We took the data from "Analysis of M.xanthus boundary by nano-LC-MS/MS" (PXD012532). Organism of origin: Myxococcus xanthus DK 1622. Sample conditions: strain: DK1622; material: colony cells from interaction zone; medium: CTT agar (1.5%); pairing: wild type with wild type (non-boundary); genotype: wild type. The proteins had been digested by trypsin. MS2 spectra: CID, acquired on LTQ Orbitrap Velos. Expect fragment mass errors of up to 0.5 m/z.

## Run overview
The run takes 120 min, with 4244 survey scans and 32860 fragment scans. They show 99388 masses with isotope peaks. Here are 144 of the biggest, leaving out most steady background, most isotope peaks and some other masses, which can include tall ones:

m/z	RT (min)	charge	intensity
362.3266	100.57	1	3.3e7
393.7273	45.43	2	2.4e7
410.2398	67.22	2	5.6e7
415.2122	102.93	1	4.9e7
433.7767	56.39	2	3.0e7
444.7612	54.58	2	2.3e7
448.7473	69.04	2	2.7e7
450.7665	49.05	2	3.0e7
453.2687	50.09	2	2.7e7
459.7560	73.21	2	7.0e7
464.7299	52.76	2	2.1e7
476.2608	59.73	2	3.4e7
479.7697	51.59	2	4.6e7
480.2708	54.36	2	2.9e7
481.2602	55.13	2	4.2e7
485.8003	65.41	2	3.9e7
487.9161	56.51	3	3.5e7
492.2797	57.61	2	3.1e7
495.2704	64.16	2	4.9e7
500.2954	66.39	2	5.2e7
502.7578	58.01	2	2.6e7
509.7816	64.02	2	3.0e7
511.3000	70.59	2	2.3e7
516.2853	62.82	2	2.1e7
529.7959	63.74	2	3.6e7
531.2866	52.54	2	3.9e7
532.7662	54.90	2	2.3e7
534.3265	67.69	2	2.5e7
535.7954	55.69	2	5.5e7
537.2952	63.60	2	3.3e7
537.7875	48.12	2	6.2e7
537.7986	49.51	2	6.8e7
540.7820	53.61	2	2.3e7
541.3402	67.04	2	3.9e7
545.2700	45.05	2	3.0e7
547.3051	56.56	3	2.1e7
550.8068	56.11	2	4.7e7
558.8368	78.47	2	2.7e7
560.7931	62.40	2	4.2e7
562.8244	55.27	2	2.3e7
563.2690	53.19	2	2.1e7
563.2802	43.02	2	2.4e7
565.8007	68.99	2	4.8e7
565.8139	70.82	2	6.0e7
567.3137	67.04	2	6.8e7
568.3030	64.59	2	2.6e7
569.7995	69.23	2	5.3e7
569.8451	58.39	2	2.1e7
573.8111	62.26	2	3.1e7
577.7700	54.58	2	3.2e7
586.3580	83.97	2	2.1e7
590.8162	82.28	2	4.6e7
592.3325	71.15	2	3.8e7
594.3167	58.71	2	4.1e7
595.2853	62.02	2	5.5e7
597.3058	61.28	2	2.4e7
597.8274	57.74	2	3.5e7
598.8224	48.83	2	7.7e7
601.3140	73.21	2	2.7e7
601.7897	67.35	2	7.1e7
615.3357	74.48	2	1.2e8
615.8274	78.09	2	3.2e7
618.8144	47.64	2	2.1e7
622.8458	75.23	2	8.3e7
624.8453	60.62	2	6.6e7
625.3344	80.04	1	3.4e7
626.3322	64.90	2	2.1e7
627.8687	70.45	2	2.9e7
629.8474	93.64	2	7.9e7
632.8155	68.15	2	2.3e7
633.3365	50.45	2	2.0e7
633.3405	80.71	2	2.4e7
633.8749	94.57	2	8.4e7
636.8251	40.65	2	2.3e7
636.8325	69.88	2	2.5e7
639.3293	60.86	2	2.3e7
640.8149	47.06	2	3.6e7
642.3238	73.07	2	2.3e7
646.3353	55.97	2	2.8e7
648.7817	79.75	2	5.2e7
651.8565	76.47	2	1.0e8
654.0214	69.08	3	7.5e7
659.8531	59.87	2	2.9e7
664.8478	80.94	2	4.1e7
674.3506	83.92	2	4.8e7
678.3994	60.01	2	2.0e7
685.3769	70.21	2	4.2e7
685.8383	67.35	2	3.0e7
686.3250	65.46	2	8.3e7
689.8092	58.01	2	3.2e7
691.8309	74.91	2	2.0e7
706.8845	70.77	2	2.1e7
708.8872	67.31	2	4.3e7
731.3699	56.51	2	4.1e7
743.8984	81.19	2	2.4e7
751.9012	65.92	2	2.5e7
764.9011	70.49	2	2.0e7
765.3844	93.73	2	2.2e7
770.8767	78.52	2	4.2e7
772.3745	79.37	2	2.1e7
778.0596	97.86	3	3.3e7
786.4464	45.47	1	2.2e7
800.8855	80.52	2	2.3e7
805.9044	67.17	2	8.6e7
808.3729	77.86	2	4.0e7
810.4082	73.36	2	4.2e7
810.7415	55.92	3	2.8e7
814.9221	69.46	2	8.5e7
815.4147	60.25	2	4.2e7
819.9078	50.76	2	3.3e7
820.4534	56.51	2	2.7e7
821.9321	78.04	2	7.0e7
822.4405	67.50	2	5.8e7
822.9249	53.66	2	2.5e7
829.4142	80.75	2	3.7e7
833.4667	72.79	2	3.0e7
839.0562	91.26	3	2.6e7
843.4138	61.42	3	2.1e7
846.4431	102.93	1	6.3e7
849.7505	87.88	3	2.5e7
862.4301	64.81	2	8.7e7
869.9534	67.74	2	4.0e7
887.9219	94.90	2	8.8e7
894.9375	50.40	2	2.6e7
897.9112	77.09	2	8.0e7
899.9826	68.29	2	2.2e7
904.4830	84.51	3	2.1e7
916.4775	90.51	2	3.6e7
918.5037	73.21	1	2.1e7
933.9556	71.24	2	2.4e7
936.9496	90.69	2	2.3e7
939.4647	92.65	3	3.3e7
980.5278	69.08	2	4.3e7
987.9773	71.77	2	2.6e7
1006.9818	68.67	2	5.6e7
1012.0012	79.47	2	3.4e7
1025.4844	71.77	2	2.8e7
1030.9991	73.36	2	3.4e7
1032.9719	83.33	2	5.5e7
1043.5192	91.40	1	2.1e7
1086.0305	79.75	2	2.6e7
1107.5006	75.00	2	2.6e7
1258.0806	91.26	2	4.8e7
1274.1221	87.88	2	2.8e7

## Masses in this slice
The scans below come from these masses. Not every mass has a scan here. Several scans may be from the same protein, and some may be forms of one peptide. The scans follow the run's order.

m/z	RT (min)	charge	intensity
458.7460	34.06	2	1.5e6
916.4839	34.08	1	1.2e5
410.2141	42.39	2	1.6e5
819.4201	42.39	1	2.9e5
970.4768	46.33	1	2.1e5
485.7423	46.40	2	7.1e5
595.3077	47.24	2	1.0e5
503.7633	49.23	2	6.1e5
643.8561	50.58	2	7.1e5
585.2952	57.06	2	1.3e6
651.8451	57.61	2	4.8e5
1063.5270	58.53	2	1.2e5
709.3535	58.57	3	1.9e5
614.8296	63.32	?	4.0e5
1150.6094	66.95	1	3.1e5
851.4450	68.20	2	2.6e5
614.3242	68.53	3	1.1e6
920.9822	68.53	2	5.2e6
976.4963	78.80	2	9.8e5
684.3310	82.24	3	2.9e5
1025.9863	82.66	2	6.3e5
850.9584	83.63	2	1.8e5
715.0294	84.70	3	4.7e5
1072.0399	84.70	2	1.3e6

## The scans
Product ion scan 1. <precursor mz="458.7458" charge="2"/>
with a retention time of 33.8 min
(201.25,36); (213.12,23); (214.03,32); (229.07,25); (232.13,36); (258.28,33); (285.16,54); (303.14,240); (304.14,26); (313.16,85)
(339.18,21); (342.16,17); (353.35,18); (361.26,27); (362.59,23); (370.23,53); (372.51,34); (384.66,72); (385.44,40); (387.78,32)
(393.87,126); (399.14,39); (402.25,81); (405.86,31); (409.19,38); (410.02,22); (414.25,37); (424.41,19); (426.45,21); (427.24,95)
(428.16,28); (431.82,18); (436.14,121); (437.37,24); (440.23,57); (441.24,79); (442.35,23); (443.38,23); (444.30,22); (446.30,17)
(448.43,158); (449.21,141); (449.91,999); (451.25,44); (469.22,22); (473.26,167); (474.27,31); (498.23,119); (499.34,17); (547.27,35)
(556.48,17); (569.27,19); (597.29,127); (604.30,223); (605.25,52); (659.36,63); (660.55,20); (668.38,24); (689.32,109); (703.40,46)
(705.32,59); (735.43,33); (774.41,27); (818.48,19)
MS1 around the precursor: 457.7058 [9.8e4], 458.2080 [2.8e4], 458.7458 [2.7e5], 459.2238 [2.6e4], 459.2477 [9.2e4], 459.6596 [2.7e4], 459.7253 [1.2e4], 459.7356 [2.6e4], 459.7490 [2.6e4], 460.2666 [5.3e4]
Candidates, best first: {"AAAVGVSADR": "very strong, 99%"}
From: Inosine-5'-monophosphate dehydrogenase (guaB, Q1D5W4)
Identified fragments: 285.16 a4; 303.14 y6^2; 313.16 b4; 361.26 y3; 370.23 b5; 448.43 y4; 449.91 precursor-H2O^2; 451.25 b6-H2O; 469.22 b6; 547.27 y5; 604.30 y6; 605.25 y6+i; 703.40 y7; 774.41 y8

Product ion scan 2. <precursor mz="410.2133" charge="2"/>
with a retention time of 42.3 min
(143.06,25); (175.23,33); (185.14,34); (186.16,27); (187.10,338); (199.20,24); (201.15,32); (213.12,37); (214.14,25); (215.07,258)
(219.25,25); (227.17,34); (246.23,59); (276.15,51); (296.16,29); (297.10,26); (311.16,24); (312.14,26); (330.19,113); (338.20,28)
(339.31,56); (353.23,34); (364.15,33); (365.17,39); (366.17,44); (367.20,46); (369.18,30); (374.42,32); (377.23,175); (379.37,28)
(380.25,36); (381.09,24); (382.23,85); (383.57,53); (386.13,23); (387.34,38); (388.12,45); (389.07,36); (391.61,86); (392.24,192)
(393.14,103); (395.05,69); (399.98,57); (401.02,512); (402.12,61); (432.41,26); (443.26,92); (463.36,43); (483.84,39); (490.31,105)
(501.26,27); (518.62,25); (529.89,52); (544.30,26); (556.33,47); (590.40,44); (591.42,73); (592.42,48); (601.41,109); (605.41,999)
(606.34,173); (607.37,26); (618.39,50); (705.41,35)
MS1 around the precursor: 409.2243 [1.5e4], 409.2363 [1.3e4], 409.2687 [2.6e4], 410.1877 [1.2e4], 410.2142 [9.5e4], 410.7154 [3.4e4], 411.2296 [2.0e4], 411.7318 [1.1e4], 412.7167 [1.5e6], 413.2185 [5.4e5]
Candidates, best first: {"DVDLTTR": "very strong, 99%"}
From: Inosine-5'-monophosphate dehydrogenase (guaB, Q1D5W4)
Identified fragments: 175.23 y1; 187.10 a2; 215.07 b2; 276.15 y2; 312.14 b3-H2O; 330.19 b3; 377.23 y3; 401.02 precursor-H2O^2; 443.26 b4; 490.31 y4; 544.30 b5; 605.41 y5; 606.34 y5+i

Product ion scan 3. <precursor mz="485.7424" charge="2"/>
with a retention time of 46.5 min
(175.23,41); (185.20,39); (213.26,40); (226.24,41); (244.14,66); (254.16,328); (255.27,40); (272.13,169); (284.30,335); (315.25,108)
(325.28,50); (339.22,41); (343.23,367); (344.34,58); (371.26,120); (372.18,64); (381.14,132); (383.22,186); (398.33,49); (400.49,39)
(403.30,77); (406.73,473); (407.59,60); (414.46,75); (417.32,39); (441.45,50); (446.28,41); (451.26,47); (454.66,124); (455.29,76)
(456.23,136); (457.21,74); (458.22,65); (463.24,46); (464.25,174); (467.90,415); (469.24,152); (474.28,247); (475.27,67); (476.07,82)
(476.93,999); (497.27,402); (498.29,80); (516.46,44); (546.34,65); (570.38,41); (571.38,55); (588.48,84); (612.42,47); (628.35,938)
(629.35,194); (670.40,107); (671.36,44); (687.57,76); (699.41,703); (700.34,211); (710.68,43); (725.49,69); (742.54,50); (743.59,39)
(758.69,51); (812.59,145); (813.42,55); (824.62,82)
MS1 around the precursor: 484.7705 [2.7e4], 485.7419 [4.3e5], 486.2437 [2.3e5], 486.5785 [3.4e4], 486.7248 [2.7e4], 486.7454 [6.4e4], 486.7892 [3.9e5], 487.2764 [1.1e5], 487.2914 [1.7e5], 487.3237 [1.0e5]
Candidates, best first: {"GTLAMNVHQ": "very strong, 99%"}
From: Inosine-5'-monophosphate dehydrogenase (guaB, Q1D5W4)
Identified fragments: 244.14 a3; 254.16 b3-H2O; 272.13 b3; 284.30 y2; 325.28 b4-H2O; 343.23 b4; 383.22 y3; 406.73 y7^2; 446.28 a5; 456.23 b5-H2O; 474.28 b5; 475.27 b5+i; 476.93 precursor-H2O^2; 497.27 y4; 498.29 y4+i; 570.38 b6-H2O; 571.38 b6-NH3; 628.35 y5; 629.35 y5+i; 670.40 b7-NH3; 671.36 b7-NH3+i; 699.41 y6; 700.34 y6+i; 812.59 y7; 813.42 y7+i

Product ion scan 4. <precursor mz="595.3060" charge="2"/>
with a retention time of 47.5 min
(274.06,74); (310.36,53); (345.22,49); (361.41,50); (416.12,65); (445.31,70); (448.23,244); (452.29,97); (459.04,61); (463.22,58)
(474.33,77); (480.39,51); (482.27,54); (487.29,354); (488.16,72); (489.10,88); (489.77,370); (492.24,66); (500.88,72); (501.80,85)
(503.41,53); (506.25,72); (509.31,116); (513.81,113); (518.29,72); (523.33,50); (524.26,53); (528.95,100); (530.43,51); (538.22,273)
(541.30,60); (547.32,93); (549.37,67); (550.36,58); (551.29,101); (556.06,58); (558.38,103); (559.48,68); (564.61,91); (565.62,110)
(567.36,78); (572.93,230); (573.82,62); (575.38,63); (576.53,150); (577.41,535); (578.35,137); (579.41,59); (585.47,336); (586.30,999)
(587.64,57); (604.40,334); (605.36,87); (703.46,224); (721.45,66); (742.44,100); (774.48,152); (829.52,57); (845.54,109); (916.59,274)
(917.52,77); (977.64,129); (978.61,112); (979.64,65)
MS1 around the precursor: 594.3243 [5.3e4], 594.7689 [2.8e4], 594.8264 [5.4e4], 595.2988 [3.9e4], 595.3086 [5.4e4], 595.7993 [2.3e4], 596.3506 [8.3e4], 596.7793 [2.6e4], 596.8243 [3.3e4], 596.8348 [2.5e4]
Against scan 1, the neutral mass is about 273.12 Da heavier. Shared peaks include scan 1's y4, y5, y6, y7 and y8. Shifted by that mass: scan 1's b6 to 742.44 (b8 here).
Candidates, best first: {"LC(cam)AAAVGVSADR": "very strong, 99%"}
From: Inosine-5'-monophosphate dehydrogenase (guaB, Q1D5W4)
Identified fragments: 345.22 b3; 416.12 b4; 448.23 y4; 487.29 b5; 488.16 b5+i; 547.32 y5; 558.38 a6; 604.40 y6; 605.36 y6+i; 703.46 y7; 742.44 b8; 774.48 y8; 829.52 b9; 845.54 y9; 916.59 y10; 917.52 y10+i

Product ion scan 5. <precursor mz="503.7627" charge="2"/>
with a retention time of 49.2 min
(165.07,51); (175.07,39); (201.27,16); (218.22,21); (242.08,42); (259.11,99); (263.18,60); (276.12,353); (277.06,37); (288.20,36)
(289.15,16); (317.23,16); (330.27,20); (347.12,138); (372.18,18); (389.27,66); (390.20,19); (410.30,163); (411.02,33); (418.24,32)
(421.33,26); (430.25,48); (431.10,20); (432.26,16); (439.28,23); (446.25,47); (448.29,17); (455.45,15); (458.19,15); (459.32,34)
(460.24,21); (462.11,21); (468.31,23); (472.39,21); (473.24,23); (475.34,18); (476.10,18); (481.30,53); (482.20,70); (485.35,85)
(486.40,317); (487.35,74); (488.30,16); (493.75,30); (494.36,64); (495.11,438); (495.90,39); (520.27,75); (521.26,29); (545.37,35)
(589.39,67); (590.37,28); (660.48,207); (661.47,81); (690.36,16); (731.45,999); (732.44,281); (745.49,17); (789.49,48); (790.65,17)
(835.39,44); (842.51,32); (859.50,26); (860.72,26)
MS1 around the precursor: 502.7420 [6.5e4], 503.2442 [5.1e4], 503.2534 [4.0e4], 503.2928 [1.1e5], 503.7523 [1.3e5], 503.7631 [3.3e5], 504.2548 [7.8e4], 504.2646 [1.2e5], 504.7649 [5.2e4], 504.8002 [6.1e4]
Candidates, best first: {"FQADVEAVK": "very strong, 98%"}
From: Inosine-5'-monophosphate dehydrogenase (guaB, Q1D5W4)
Identified fragments: 259.11 b2-NH3; 276.12 b2; 317.23 y3; 330.27 b3-NH3; 347.12 b3; 430.25 y8^2; 446.25 y4; 462.11 b4; 495.11 precursor-H2O^2; 545.37 y5; 660.48 y6; 661.47 y6+i; 731.45 y7; 732.44 y7+i; 859.50 y8

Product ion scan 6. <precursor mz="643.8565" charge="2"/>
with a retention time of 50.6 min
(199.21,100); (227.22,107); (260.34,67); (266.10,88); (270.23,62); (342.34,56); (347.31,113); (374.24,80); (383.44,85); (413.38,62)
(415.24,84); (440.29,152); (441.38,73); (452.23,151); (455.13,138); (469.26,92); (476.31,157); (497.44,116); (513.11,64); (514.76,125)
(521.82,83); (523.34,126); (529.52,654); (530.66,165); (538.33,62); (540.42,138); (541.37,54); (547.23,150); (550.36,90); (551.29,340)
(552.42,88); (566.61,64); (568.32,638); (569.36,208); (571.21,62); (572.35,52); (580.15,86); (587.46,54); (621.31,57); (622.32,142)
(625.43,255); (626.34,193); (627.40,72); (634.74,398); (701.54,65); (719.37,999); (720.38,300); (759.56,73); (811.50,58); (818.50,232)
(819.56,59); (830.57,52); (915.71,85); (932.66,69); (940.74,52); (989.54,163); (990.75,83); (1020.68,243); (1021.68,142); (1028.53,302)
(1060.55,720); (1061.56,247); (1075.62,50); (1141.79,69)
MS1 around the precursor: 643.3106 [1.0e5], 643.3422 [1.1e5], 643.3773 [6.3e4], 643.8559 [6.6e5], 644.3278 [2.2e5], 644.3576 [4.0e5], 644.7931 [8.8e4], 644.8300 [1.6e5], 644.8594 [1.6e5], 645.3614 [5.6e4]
Candidates, best first: {"LIAGNVATAEATR": "very strong, 99%"}
From: Inosine-5'-monophosphate dehydrogenase (guaB, Q1D5W4)
Identified fragments: 199.21 a2; 227.22 b2; 270.23 a3; 347.31 y3; 452.23 b5-NH3; 469.26 b5; 476.31 y4; 521.82 y11-H2O^2; 547.23 y5; 550.36 b6-H2O; 551.29 b6-NH3; 552.42 b6-NH3+i; 568.32 b6; 569.36 b6+i; 587.46 y12^2; 621.31 b7-H2O; 622.32 b7-NH3; 634.74 precursor-H2O^2; 719.37 y7; 720.38 y7+i; 811.50 b9; 818.50 y8; 819.56 y8+i; 989.54 y10; 1060.55 y11; 1061.56 y11+i

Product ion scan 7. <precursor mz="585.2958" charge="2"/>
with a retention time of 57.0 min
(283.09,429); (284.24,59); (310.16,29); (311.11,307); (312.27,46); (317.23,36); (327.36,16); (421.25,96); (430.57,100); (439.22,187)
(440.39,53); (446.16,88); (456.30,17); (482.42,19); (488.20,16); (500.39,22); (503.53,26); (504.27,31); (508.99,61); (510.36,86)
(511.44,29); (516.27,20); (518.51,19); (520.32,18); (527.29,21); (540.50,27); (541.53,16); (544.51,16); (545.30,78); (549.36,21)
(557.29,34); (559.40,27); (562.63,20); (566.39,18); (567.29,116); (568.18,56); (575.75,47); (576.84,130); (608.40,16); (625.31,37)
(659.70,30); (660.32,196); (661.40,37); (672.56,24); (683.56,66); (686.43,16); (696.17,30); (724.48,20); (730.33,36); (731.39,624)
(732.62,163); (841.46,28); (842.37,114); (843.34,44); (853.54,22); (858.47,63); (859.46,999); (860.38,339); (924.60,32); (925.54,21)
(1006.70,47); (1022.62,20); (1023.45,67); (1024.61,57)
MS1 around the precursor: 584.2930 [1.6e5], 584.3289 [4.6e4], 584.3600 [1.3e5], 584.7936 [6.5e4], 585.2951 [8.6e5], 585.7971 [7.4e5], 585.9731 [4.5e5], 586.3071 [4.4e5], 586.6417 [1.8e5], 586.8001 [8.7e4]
Compared with scan 5, the neutral mass is about 163.07 Da heavier. Recurring here: that scan's y3, y4, y5, y6, y7, y8 and y8^2. Shifted by that mass: scan 5's b2 to 439.22 (b3 here), b3 to 510.36 (b4 here), b4 to 625.31 (b5 here).
Candidates, best first: {"YFQADVEAVK": "very strong, 99%"}
From: Inosine-5'-monophosphate dehydrogenase (guaB, Q1D5W4)
Identified fragments: 283.09 a2; 311.11 b2; 317.23 y3; 421.25 b3-H2O or y8-H2O^2; 430.57 y8^2; 439.22 b3; 440.39 b3+i; 446.16 y4; 510.36 b4; 511.44 b4+i; 527.29 y5-H2O; 545.30 y5; 625.31 b5; 660.32 y6; 661.40 y6+i; 731.39 y7; 841.46 y8-H2O; 842.37 y8-NH3; 843.34 y8-NH3+i; 859.46 y8; 860.38 y8+i; 1023.45 b9

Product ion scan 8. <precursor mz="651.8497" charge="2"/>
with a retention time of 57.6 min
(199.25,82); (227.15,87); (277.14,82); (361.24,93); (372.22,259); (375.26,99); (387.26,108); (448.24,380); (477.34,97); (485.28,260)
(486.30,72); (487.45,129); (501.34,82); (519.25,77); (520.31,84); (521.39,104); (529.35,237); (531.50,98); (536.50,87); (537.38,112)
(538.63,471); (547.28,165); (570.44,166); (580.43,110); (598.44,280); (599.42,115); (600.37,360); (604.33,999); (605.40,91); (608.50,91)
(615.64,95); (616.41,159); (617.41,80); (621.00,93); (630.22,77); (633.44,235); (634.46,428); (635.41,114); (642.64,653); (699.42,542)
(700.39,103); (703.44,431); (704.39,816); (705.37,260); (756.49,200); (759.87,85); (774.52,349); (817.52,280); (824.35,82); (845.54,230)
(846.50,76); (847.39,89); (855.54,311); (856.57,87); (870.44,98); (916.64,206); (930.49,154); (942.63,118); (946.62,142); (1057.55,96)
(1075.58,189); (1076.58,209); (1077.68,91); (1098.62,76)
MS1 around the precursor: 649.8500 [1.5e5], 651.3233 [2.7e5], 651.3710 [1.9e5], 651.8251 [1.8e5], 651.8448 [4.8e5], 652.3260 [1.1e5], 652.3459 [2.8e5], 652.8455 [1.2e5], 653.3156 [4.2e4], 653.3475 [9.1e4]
Against scan 4, this peptide measures about 113.09 Da heavier. Recurring here: that scan's y4, y5, y6, y7, y8, y9 and y10. Moved by the same mass: scan 4's b4 to 529.35 (b5 here), b5 to 600.37 (b6 here), b8 to 855.54 (b9 here), b9 to 942.63 (b10 here).
Candidates, best first: {"LLC(cam)AAAVGVSADR": "very strong, 99%"}
From: Inosine-5'-monophosphate dehydrogenase (guaB, Q1D5W4)
Identified fragments: 199.25 a2; 227.15 b2; 361.24 y3; 387.26 b3; 448.24 y4; 501.34 a5; 529.35 b5; 538.63 y11^2; 547.28 y5; 600.37 b6; 604.33 y6; 605.40 y6+i; 642.64 precursor-H2O^2; 699.42 b7; 700.39 b7+i; 703.44 y7; 756.49 b8; 774.52 y8; 845.54 y9; 846.50 y9+i; 855.54 b9; 856.57 b9+i; 916.64 y10; 942.63 b10; 1076.58 y11; 1077.68 y11+i

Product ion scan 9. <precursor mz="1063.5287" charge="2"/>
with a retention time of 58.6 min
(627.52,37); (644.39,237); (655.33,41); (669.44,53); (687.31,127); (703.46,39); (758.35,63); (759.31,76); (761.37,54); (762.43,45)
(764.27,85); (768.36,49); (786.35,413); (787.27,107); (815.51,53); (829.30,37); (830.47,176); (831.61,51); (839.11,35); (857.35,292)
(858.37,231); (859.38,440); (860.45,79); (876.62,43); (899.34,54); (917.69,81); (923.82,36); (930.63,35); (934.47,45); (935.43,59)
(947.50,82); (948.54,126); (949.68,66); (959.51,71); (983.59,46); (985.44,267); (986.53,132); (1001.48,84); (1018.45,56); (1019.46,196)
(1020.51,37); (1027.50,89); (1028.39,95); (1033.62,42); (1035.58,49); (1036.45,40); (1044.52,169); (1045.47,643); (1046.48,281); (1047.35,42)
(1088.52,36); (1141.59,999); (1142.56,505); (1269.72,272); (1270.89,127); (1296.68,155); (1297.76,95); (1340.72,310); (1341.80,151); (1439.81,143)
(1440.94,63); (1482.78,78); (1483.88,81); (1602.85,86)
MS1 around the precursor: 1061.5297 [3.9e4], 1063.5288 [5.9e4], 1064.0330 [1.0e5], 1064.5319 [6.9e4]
Candidates, best first: {"AHADEYVAKPVDADQLVER": "very strong, 99%"}
From: Response regulator FrzS (frzS, Q1D4U9)
Identified fragments: 644.39 y5; 687.31 b6; 758.35 a7; 759.31 y6; 768.36 b7-H2O; 786.35 b7; 787.27 b7+i; 829.30 a8; 830.47 y7; 831.61 y7+i; 857.35 b8; 959.51 y17^2; 985.44 b9; 986.53 b9+i; 1027.50 y9-NH3; 1044.52 y9; 1141.59 y10; 1142.56 y10+i; 1269.72 y11; 1270.89 y11+i; 1296.68 b12; 1297.76 b12+i; 1340.72 y12; 1341.80 y12+i; 1439.81 y13; 1440.94 y13+i; 1482.78 b14; 1483.88 b14+i; 1602.85 y14

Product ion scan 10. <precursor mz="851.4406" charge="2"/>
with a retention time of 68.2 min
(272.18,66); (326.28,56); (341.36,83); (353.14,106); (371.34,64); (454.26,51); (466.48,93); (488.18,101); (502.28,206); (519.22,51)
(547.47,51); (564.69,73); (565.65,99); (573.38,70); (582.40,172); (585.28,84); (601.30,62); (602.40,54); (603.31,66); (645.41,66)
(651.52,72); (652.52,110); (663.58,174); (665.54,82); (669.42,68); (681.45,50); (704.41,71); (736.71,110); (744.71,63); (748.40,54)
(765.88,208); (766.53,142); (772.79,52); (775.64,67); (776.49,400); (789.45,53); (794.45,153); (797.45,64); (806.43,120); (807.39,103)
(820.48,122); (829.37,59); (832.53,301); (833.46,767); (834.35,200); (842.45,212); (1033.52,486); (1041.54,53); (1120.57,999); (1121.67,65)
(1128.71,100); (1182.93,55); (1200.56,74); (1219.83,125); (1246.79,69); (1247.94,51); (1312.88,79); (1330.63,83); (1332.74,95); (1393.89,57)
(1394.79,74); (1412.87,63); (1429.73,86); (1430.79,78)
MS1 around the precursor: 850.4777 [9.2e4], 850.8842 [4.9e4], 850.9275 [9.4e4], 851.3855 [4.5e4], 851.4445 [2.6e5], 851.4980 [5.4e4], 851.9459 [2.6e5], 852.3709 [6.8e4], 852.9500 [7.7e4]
Candidates, best first: {"QLQLVSPMTTTPETR": "very strong, 99%"}
From: Acetyltransferase, GNAT family (MXAN_4566, Q1D3N9)
Identified fragments: 353.14 b3-NH3; 502.28 y4; 582.40 b5; 585.28 y5-H2O; 603.31 y5; 651.52 b6-H2O; 652.52 b6-NH3; 669.42 b6; 704.41 y6; 748.40 b7-H2O; 766.53 b7; 842.45 precursor-H2O^2; 1033.52 y9; 1120.57 y10; 1121.67 y10+i; 1200.56 b11; 1332.74 y12

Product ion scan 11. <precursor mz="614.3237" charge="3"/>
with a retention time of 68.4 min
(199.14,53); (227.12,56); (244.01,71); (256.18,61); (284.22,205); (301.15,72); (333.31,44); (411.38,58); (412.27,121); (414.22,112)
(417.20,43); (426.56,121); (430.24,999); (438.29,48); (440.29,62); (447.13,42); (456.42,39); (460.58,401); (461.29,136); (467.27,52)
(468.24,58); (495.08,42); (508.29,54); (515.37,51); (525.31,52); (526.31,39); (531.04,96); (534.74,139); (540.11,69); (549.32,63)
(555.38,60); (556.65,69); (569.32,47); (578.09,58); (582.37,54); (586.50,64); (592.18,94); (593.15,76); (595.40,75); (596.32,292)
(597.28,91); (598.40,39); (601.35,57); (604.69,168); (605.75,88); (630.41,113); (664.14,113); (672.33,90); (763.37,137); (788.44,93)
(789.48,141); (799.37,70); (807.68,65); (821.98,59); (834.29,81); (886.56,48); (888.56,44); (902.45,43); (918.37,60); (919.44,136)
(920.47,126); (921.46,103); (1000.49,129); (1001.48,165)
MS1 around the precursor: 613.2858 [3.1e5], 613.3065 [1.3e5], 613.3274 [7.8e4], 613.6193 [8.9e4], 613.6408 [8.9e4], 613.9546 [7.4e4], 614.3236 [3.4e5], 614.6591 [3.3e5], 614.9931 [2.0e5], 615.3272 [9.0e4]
Candidates, best first: {"VVAGVGVPQVTAVDDC(cam)VR": "very strong, 98%"}
From: Inosine-5'-monophosphate dehydrogenase (guaB, Q1D5W4)
Identified fragments: 199.14 b2; 256.18 y2-H2O; 417.20 y3-NH3; 531.04 b12-H2O^2; 549.32 y4; 582.37 b7; 630.41 y11^2; 664.14 y5; 763.37 y6; 789.48 b9-H2O; 807.68 b9; 821.98 y16^2; 834.29 y7 or b17^2; 888.56 b10-H2O

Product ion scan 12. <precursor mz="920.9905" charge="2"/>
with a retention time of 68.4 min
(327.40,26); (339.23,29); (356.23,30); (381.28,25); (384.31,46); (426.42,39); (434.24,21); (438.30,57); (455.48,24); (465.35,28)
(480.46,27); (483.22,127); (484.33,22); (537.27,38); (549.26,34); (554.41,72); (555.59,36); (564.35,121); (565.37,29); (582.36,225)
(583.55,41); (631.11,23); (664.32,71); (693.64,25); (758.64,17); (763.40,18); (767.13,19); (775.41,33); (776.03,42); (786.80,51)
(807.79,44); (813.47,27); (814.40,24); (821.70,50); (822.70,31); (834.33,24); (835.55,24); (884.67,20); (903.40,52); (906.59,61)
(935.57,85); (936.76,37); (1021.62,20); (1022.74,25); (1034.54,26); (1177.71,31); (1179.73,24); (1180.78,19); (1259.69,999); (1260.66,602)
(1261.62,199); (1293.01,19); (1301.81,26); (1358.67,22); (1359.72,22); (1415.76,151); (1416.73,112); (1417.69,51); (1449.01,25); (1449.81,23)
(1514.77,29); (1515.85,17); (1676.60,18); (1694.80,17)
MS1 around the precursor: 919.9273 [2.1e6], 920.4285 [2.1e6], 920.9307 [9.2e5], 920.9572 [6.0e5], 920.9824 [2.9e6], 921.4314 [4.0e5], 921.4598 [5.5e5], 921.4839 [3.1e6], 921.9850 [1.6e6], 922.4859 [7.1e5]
The same neutral mass as scan 11, in a different charge state and at about the same time. The peaks in common include that scan's b7, y4, y5 and y6.
Candidates, best first: {"VVAGVGVPQVTAVDDC(cam)VR": "strong, 90%"}
From: Inosine-5'-monophosphate dehydrogenase (guaB, Q1D5W4)
Identified fragments: 327.40 b4; 426.42 b5; 434.24 y3; 455.48 a6; 465.35 b6-H2O; 483.22 b6; 484.33 b6+i; 549.26 y4; 554.41 a7; 564.35 b7-H2O; 565.37 b7-H2O+i; 582.36 b7; 583.55 b7+i; 664.32 y5; 763.40 y6; 834.33 y7; 906.59 b10; 935.57 y8; 936.76 y8+i; 1034.54 y9; 1177.71 b13; 1259.69 y11; 1260.66 y11+i; 1358.67 y12; 1359.72 y12+i; 1415.76 y13; 1416.73 y13+i; 1514.77 y14; 1515.85 y14+i

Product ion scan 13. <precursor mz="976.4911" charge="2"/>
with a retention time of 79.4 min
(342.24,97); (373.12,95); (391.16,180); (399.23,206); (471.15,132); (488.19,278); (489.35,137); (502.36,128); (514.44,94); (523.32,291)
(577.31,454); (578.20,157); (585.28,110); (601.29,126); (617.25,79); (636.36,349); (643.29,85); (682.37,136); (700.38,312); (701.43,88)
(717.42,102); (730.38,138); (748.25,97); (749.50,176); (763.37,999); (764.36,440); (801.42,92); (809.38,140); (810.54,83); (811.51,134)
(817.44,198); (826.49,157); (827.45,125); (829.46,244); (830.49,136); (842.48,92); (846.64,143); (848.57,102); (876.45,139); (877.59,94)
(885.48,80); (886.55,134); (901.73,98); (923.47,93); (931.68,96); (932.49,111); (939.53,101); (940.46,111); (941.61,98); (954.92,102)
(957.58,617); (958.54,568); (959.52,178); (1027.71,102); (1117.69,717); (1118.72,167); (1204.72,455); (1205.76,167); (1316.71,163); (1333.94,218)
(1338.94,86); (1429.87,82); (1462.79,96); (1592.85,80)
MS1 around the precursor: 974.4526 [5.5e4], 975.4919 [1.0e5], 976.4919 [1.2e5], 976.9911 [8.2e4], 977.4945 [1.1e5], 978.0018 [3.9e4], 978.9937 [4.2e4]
Candidates, best first: {"LFAGTEESPGDVILYQGR": "very strong, 99%"}
From: Inosine-5'-monophosphate dehydrogenase (guaB, Q1D5W4)
Identified fragments: 342.24 y3-H2O; 523.32 y4; 601.29 b6-H2O; 636.36 y5; 730.38 b7-H2O; 749.50 y6; 817.44 b8-H2O; 846.64 y16^2; 848.57 y7; 932.49 b9; 1117.69 y10; 1118.72 y10+i; 1204.72 y11; 1205.76 y11+i; 1316.71 b13; 1429.87 b14; 1462.79 y13; 1592.85 b15

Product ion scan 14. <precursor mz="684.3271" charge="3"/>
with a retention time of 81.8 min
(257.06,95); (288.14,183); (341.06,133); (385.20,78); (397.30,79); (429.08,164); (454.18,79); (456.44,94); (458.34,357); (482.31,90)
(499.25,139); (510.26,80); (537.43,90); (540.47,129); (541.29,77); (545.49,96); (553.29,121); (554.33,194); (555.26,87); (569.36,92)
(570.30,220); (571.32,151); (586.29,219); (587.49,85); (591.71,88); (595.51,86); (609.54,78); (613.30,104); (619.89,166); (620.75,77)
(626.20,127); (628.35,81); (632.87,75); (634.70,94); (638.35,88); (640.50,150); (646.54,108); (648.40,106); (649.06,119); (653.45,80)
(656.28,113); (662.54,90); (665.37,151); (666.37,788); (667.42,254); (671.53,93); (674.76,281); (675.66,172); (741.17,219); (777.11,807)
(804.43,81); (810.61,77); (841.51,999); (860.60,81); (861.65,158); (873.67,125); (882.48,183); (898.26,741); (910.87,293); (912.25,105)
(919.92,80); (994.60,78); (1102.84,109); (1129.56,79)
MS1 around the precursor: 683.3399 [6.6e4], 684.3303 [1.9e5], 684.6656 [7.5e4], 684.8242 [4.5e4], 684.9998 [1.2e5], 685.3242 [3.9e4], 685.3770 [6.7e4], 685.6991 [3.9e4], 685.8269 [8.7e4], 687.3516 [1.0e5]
Candidates, best first: {"AGQLEADVQAAQHEAEDLR": "strong, 90%"}
From: Response regulator FrzS (frzS, Q1D4U9)
Identified fragments: 257.06 b3; 288.14 y2; 385.20 y3-H2O; 456.44 y12^3 or b9^2; 482.31 b5-NH3; 499.25 b5; 553.29 b6-NH3; 570.30 b6 or y10^2; 586.29 y5-NH3; 591.71 b12^2; 634.70 y11^2; 777.11 y14^2; 841.51 y15^2; 882.48 b17^2; 898.26 y16^2; 912.25 b9

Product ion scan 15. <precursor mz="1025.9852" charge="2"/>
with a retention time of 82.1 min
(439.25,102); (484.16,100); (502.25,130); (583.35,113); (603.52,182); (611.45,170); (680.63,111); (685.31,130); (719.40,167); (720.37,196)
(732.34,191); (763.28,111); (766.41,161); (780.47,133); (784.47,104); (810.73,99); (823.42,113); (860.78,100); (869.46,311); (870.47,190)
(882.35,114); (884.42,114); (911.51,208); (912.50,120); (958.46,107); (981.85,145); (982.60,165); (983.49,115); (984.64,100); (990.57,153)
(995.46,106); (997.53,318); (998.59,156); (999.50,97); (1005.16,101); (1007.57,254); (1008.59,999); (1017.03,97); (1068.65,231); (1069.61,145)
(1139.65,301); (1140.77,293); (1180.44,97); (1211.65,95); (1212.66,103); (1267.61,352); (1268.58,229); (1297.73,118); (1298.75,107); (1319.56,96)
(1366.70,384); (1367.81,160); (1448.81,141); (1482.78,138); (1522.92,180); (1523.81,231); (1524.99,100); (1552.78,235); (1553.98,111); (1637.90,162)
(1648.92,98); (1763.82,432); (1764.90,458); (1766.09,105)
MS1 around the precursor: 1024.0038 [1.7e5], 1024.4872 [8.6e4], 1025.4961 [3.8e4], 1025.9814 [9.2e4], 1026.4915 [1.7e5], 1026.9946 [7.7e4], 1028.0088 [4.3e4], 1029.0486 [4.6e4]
Candidates, best first: {"AGQLEADVQAAQHEAEDLR": "very strong, 99%"}
From: Response regulator FrzS (frzS, Q1D4U9)
Identified fragments: 685.31 b7; 732.34 y6; 766.41 b8-H2O; 784.47 b8; 869.46 y7; 870.47 y7+i; 990.57 y18^2; 997.53 y8; 998.59 y8+i; 1017.03 precursor-H2O^2; 1068.65 y9; 1069.61 y9+i; 1139.65 y10; 1267.61 y11; 1268.58 y11+i; 1319.56 b13; 1366.70 y12; 1367.81 y12+i; 1448.81 b14; 1552.78 y14; 1553.98 y14+i; 1648.92 b16; 1763.82 b17; 1764.90 b17+i

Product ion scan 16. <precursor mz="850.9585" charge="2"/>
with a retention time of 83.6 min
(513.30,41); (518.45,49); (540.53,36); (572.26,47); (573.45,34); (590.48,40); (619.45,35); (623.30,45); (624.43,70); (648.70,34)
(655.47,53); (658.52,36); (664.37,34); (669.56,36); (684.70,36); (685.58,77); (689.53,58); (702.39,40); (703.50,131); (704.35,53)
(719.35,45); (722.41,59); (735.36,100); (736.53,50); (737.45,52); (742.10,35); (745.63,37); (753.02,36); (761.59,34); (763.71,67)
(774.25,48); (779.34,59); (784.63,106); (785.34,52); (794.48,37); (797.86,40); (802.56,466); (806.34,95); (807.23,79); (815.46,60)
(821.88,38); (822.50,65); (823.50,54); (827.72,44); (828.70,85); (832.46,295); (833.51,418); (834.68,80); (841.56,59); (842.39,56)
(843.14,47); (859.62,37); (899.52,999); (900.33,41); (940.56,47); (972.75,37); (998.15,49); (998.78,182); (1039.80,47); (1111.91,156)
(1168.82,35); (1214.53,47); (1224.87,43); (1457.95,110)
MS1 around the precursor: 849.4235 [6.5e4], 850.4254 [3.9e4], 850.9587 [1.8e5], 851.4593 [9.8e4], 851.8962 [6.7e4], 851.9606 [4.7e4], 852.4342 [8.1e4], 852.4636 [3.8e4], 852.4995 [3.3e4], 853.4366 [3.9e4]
Candidates, best first: {"FDDVLLVPGESSVVPK": "moderate, 70%"}
From: Inosine-5'-monophosphate dehydrogenase (guaB, Q1D5W4), if the peptide is right
Identified fragments: 572.26 b5-H2O; 590.48 b5; 685.58 b6-H2O; 703.50 b6; 704.35 b6+i; 745.63 y7; 784.63 b7-H2O or y8-H2O; 802.56 y8 or b7; 899.52 y9; 900.33 y9+i; 998.78 y10; 1111.91 y11; 1224.87 y12; 1457.95 b14

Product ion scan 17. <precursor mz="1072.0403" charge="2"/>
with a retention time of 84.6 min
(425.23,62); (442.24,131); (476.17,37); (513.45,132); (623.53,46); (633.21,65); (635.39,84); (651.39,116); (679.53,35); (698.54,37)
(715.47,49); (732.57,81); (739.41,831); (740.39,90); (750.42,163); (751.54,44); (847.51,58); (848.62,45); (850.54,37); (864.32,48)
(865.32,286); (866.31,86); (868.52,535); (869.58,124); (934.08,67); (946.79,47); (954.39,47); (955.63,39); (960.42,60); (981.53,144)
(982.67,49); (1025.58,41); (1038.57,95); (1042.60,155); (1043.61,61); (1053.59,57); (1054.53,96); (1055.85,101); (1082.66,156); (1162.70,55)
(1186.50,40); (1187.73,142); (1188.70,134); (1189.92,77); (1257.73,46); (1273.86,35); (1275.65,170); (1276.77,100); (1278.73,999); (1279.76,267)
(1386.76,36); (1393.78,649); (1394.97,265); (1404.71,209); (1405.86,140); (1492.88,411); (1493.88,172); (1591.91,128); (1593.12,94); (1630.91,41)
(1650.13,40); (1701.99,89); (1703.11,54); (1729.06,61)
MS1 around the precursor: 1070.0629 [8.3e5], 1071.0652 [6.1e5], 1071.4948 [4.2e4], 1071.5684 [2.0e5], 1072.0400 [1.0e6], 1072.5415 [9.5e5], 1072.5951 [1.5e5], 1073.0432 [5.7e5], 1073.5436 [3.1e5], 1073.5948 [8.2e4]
Candidates, best first: {"FESGMVVDPVTIEPEAPLGR": "very strong, 99%"}
From: Inosine-5'-monophosphate dehydrogenase (guaB, Q1D5W4)
Identified fragments: 425.23 y4-NH3; 442.24 y4; 513.45 y5; 633.21 b6-H2O; 651.39 b6; 739.41 y7; 740.39 y7+i; 750.42 b7; 751.54 b7+i; 847.51 b8-H2O; 850.54 y8-H2O; 865.32 b8; 866.31 b8+i; 868.52 y8; 869.58 y8+i; 934.08 y18^2; 981.53 y9; 982.67 y9+i; 1082.66 y10; 1162.70 b11; 1257.73 b12-H2O; 1275.65 b12; 1276.77 b12+i; 1278.73 y12; 1279.76 y12+i; 1386.76 b13-H2O; 1393.78 y13; 1394.97 y13+i; 1404.71 b13; 1405.86 b13+i; 1492.88 y14; 1493.88 y14+i; 1591.91 y15; 1630.91 b15; 1701.99 b16; 1703.11 b16+i

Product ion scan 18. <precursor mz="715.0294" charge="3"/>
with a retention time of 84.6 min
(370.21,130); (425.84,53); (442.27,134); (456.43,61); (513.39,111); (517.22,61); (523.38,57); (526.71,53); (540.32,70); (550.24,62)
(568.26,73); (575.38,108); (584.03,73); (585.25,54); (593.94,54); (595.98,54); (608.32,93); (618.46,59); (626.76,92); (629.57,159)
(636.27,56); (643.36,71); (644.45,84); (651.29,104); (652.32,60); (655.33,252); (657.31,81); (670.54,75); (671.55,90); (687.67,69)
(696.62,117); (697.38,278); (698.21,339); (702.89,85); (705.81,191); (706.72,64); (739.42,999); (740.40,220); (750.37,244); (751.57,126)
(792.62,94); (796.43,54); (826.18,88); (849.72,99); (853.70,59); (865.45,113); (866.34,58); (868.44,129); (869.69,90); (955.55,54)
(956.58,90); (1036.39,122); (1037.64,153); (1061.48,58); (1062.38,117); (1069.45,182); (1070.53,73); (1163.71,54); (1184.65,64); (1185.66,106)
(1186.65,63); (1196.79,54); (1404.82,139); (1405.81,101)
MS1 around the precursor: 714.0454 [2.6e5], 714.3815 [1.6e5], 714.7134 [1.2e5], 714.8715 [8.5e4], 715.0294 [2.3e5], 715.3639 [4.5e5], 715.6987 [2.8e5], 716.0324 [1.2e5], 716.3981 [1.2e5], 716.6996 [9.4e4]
The same neutral mass as scan 17, in a different charge state and at about the same time. The peaks in common include scan 17's b6, b7, b8, b13, y4, y5, y7 and y8.
Candidates, best first: {"FESGMVVDPVTIEPEAPLGR": "strong, 90%"}
From: Inosine-5'-monophosphate dehydrogenase (guaB, Q1D5W4)
Identified fragments: 370.21 y7^2; 442.27 y4; 513.39 y5; 629.57 b12-H2O^2; 651.29 b6; 697.38 y13^2; 702.89 b13^2; 739.42 y7; 740.40 y7+i; 750.37 b7; 796.43 y15^2; 865.45 b8; 866.34 b8+i; 868.44 y8; 956.58 b18^2; 1061.48 b10; 1163.71 y11-H2O; 1404.82 b13; 1405.81 b13+i

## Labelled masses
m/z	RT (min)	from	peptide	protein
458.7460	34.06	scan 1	AAAVGVSADR	guaB
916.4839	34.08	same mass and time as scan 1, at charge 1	AAAVGVSADR	guaB
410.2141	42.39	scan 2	DVDLTTR	guaB
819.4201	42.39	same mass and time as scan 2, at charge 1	DVDLTTR	guaB
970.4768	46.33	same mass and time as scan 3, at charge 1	GTLAMNVHQ	guaB
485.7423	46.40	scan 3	GTLAMNVHQ	guaB
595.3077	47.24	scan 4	LC(cam)AAAVGVSADR	guaB
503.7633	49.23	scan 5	FQADVEAVK	guaB
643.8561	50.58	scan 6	LIAGNVATAEATR	guaB
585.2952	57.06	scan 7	YFQADVEAVK	guaB
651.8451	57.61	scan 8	LLC(cam)AAAVGVSADR	guaB
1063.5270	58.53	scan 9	AHADEYVAKPVDADQLVER	frzS
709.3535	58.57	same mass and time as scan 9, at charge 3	AHADEYVAKPVDADQLVER	frzS
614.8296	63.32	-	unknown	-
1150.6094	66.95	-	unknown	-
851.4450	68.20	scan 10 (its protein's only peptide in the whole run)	QLQLVSPMTTTPETR	Acetyltransferase, GNAT family (Q1D3N9) (rests on one peptide)
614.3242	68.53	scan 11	VVAGVGVPQVTAVDDC(cam)VR	guaB
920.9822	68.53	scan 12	VVAGVGVPQVTAVDDC(cam)VR	guaB
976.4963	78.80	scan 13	LFAGTEESPGDVILYQGR	guaB
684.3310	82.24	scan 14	AGQLEADVQAAQHEAEDLR	frzS
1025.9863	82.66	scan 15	AGQLEADVQAAQHEAEDLR	frzS
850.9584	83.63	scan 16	FDDVLLVPGESSVVPK (uncertain)	guaB, if the peptide is right
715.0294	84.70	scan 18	FESGMVVDPVTIEPEAPLGR	guaB
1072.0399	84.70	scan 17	FESGMVVDPVTIEPEAPLGR	guaB

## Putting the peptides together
- Scans 1, 2, 3, 4, 5, 6, 7, 8, 11, 12, 13, 17 and 18: 11 peptides of Inosine-5'-monophosphate dehydrogenase (guaB, Q1D5W4). These scans cover residues 28-34, 90-109, 216-228, 271-283, 307-324, 361-378, 400-409 and 423-431 of its 485 residues. Scan 16 may belong here too.
- Scans 9, 14 and 15: 2 peptides of Response regulator FrzS (frzS, Q1D4U9). These scans cover residues 97-115 and 458-476 of its 562 residues.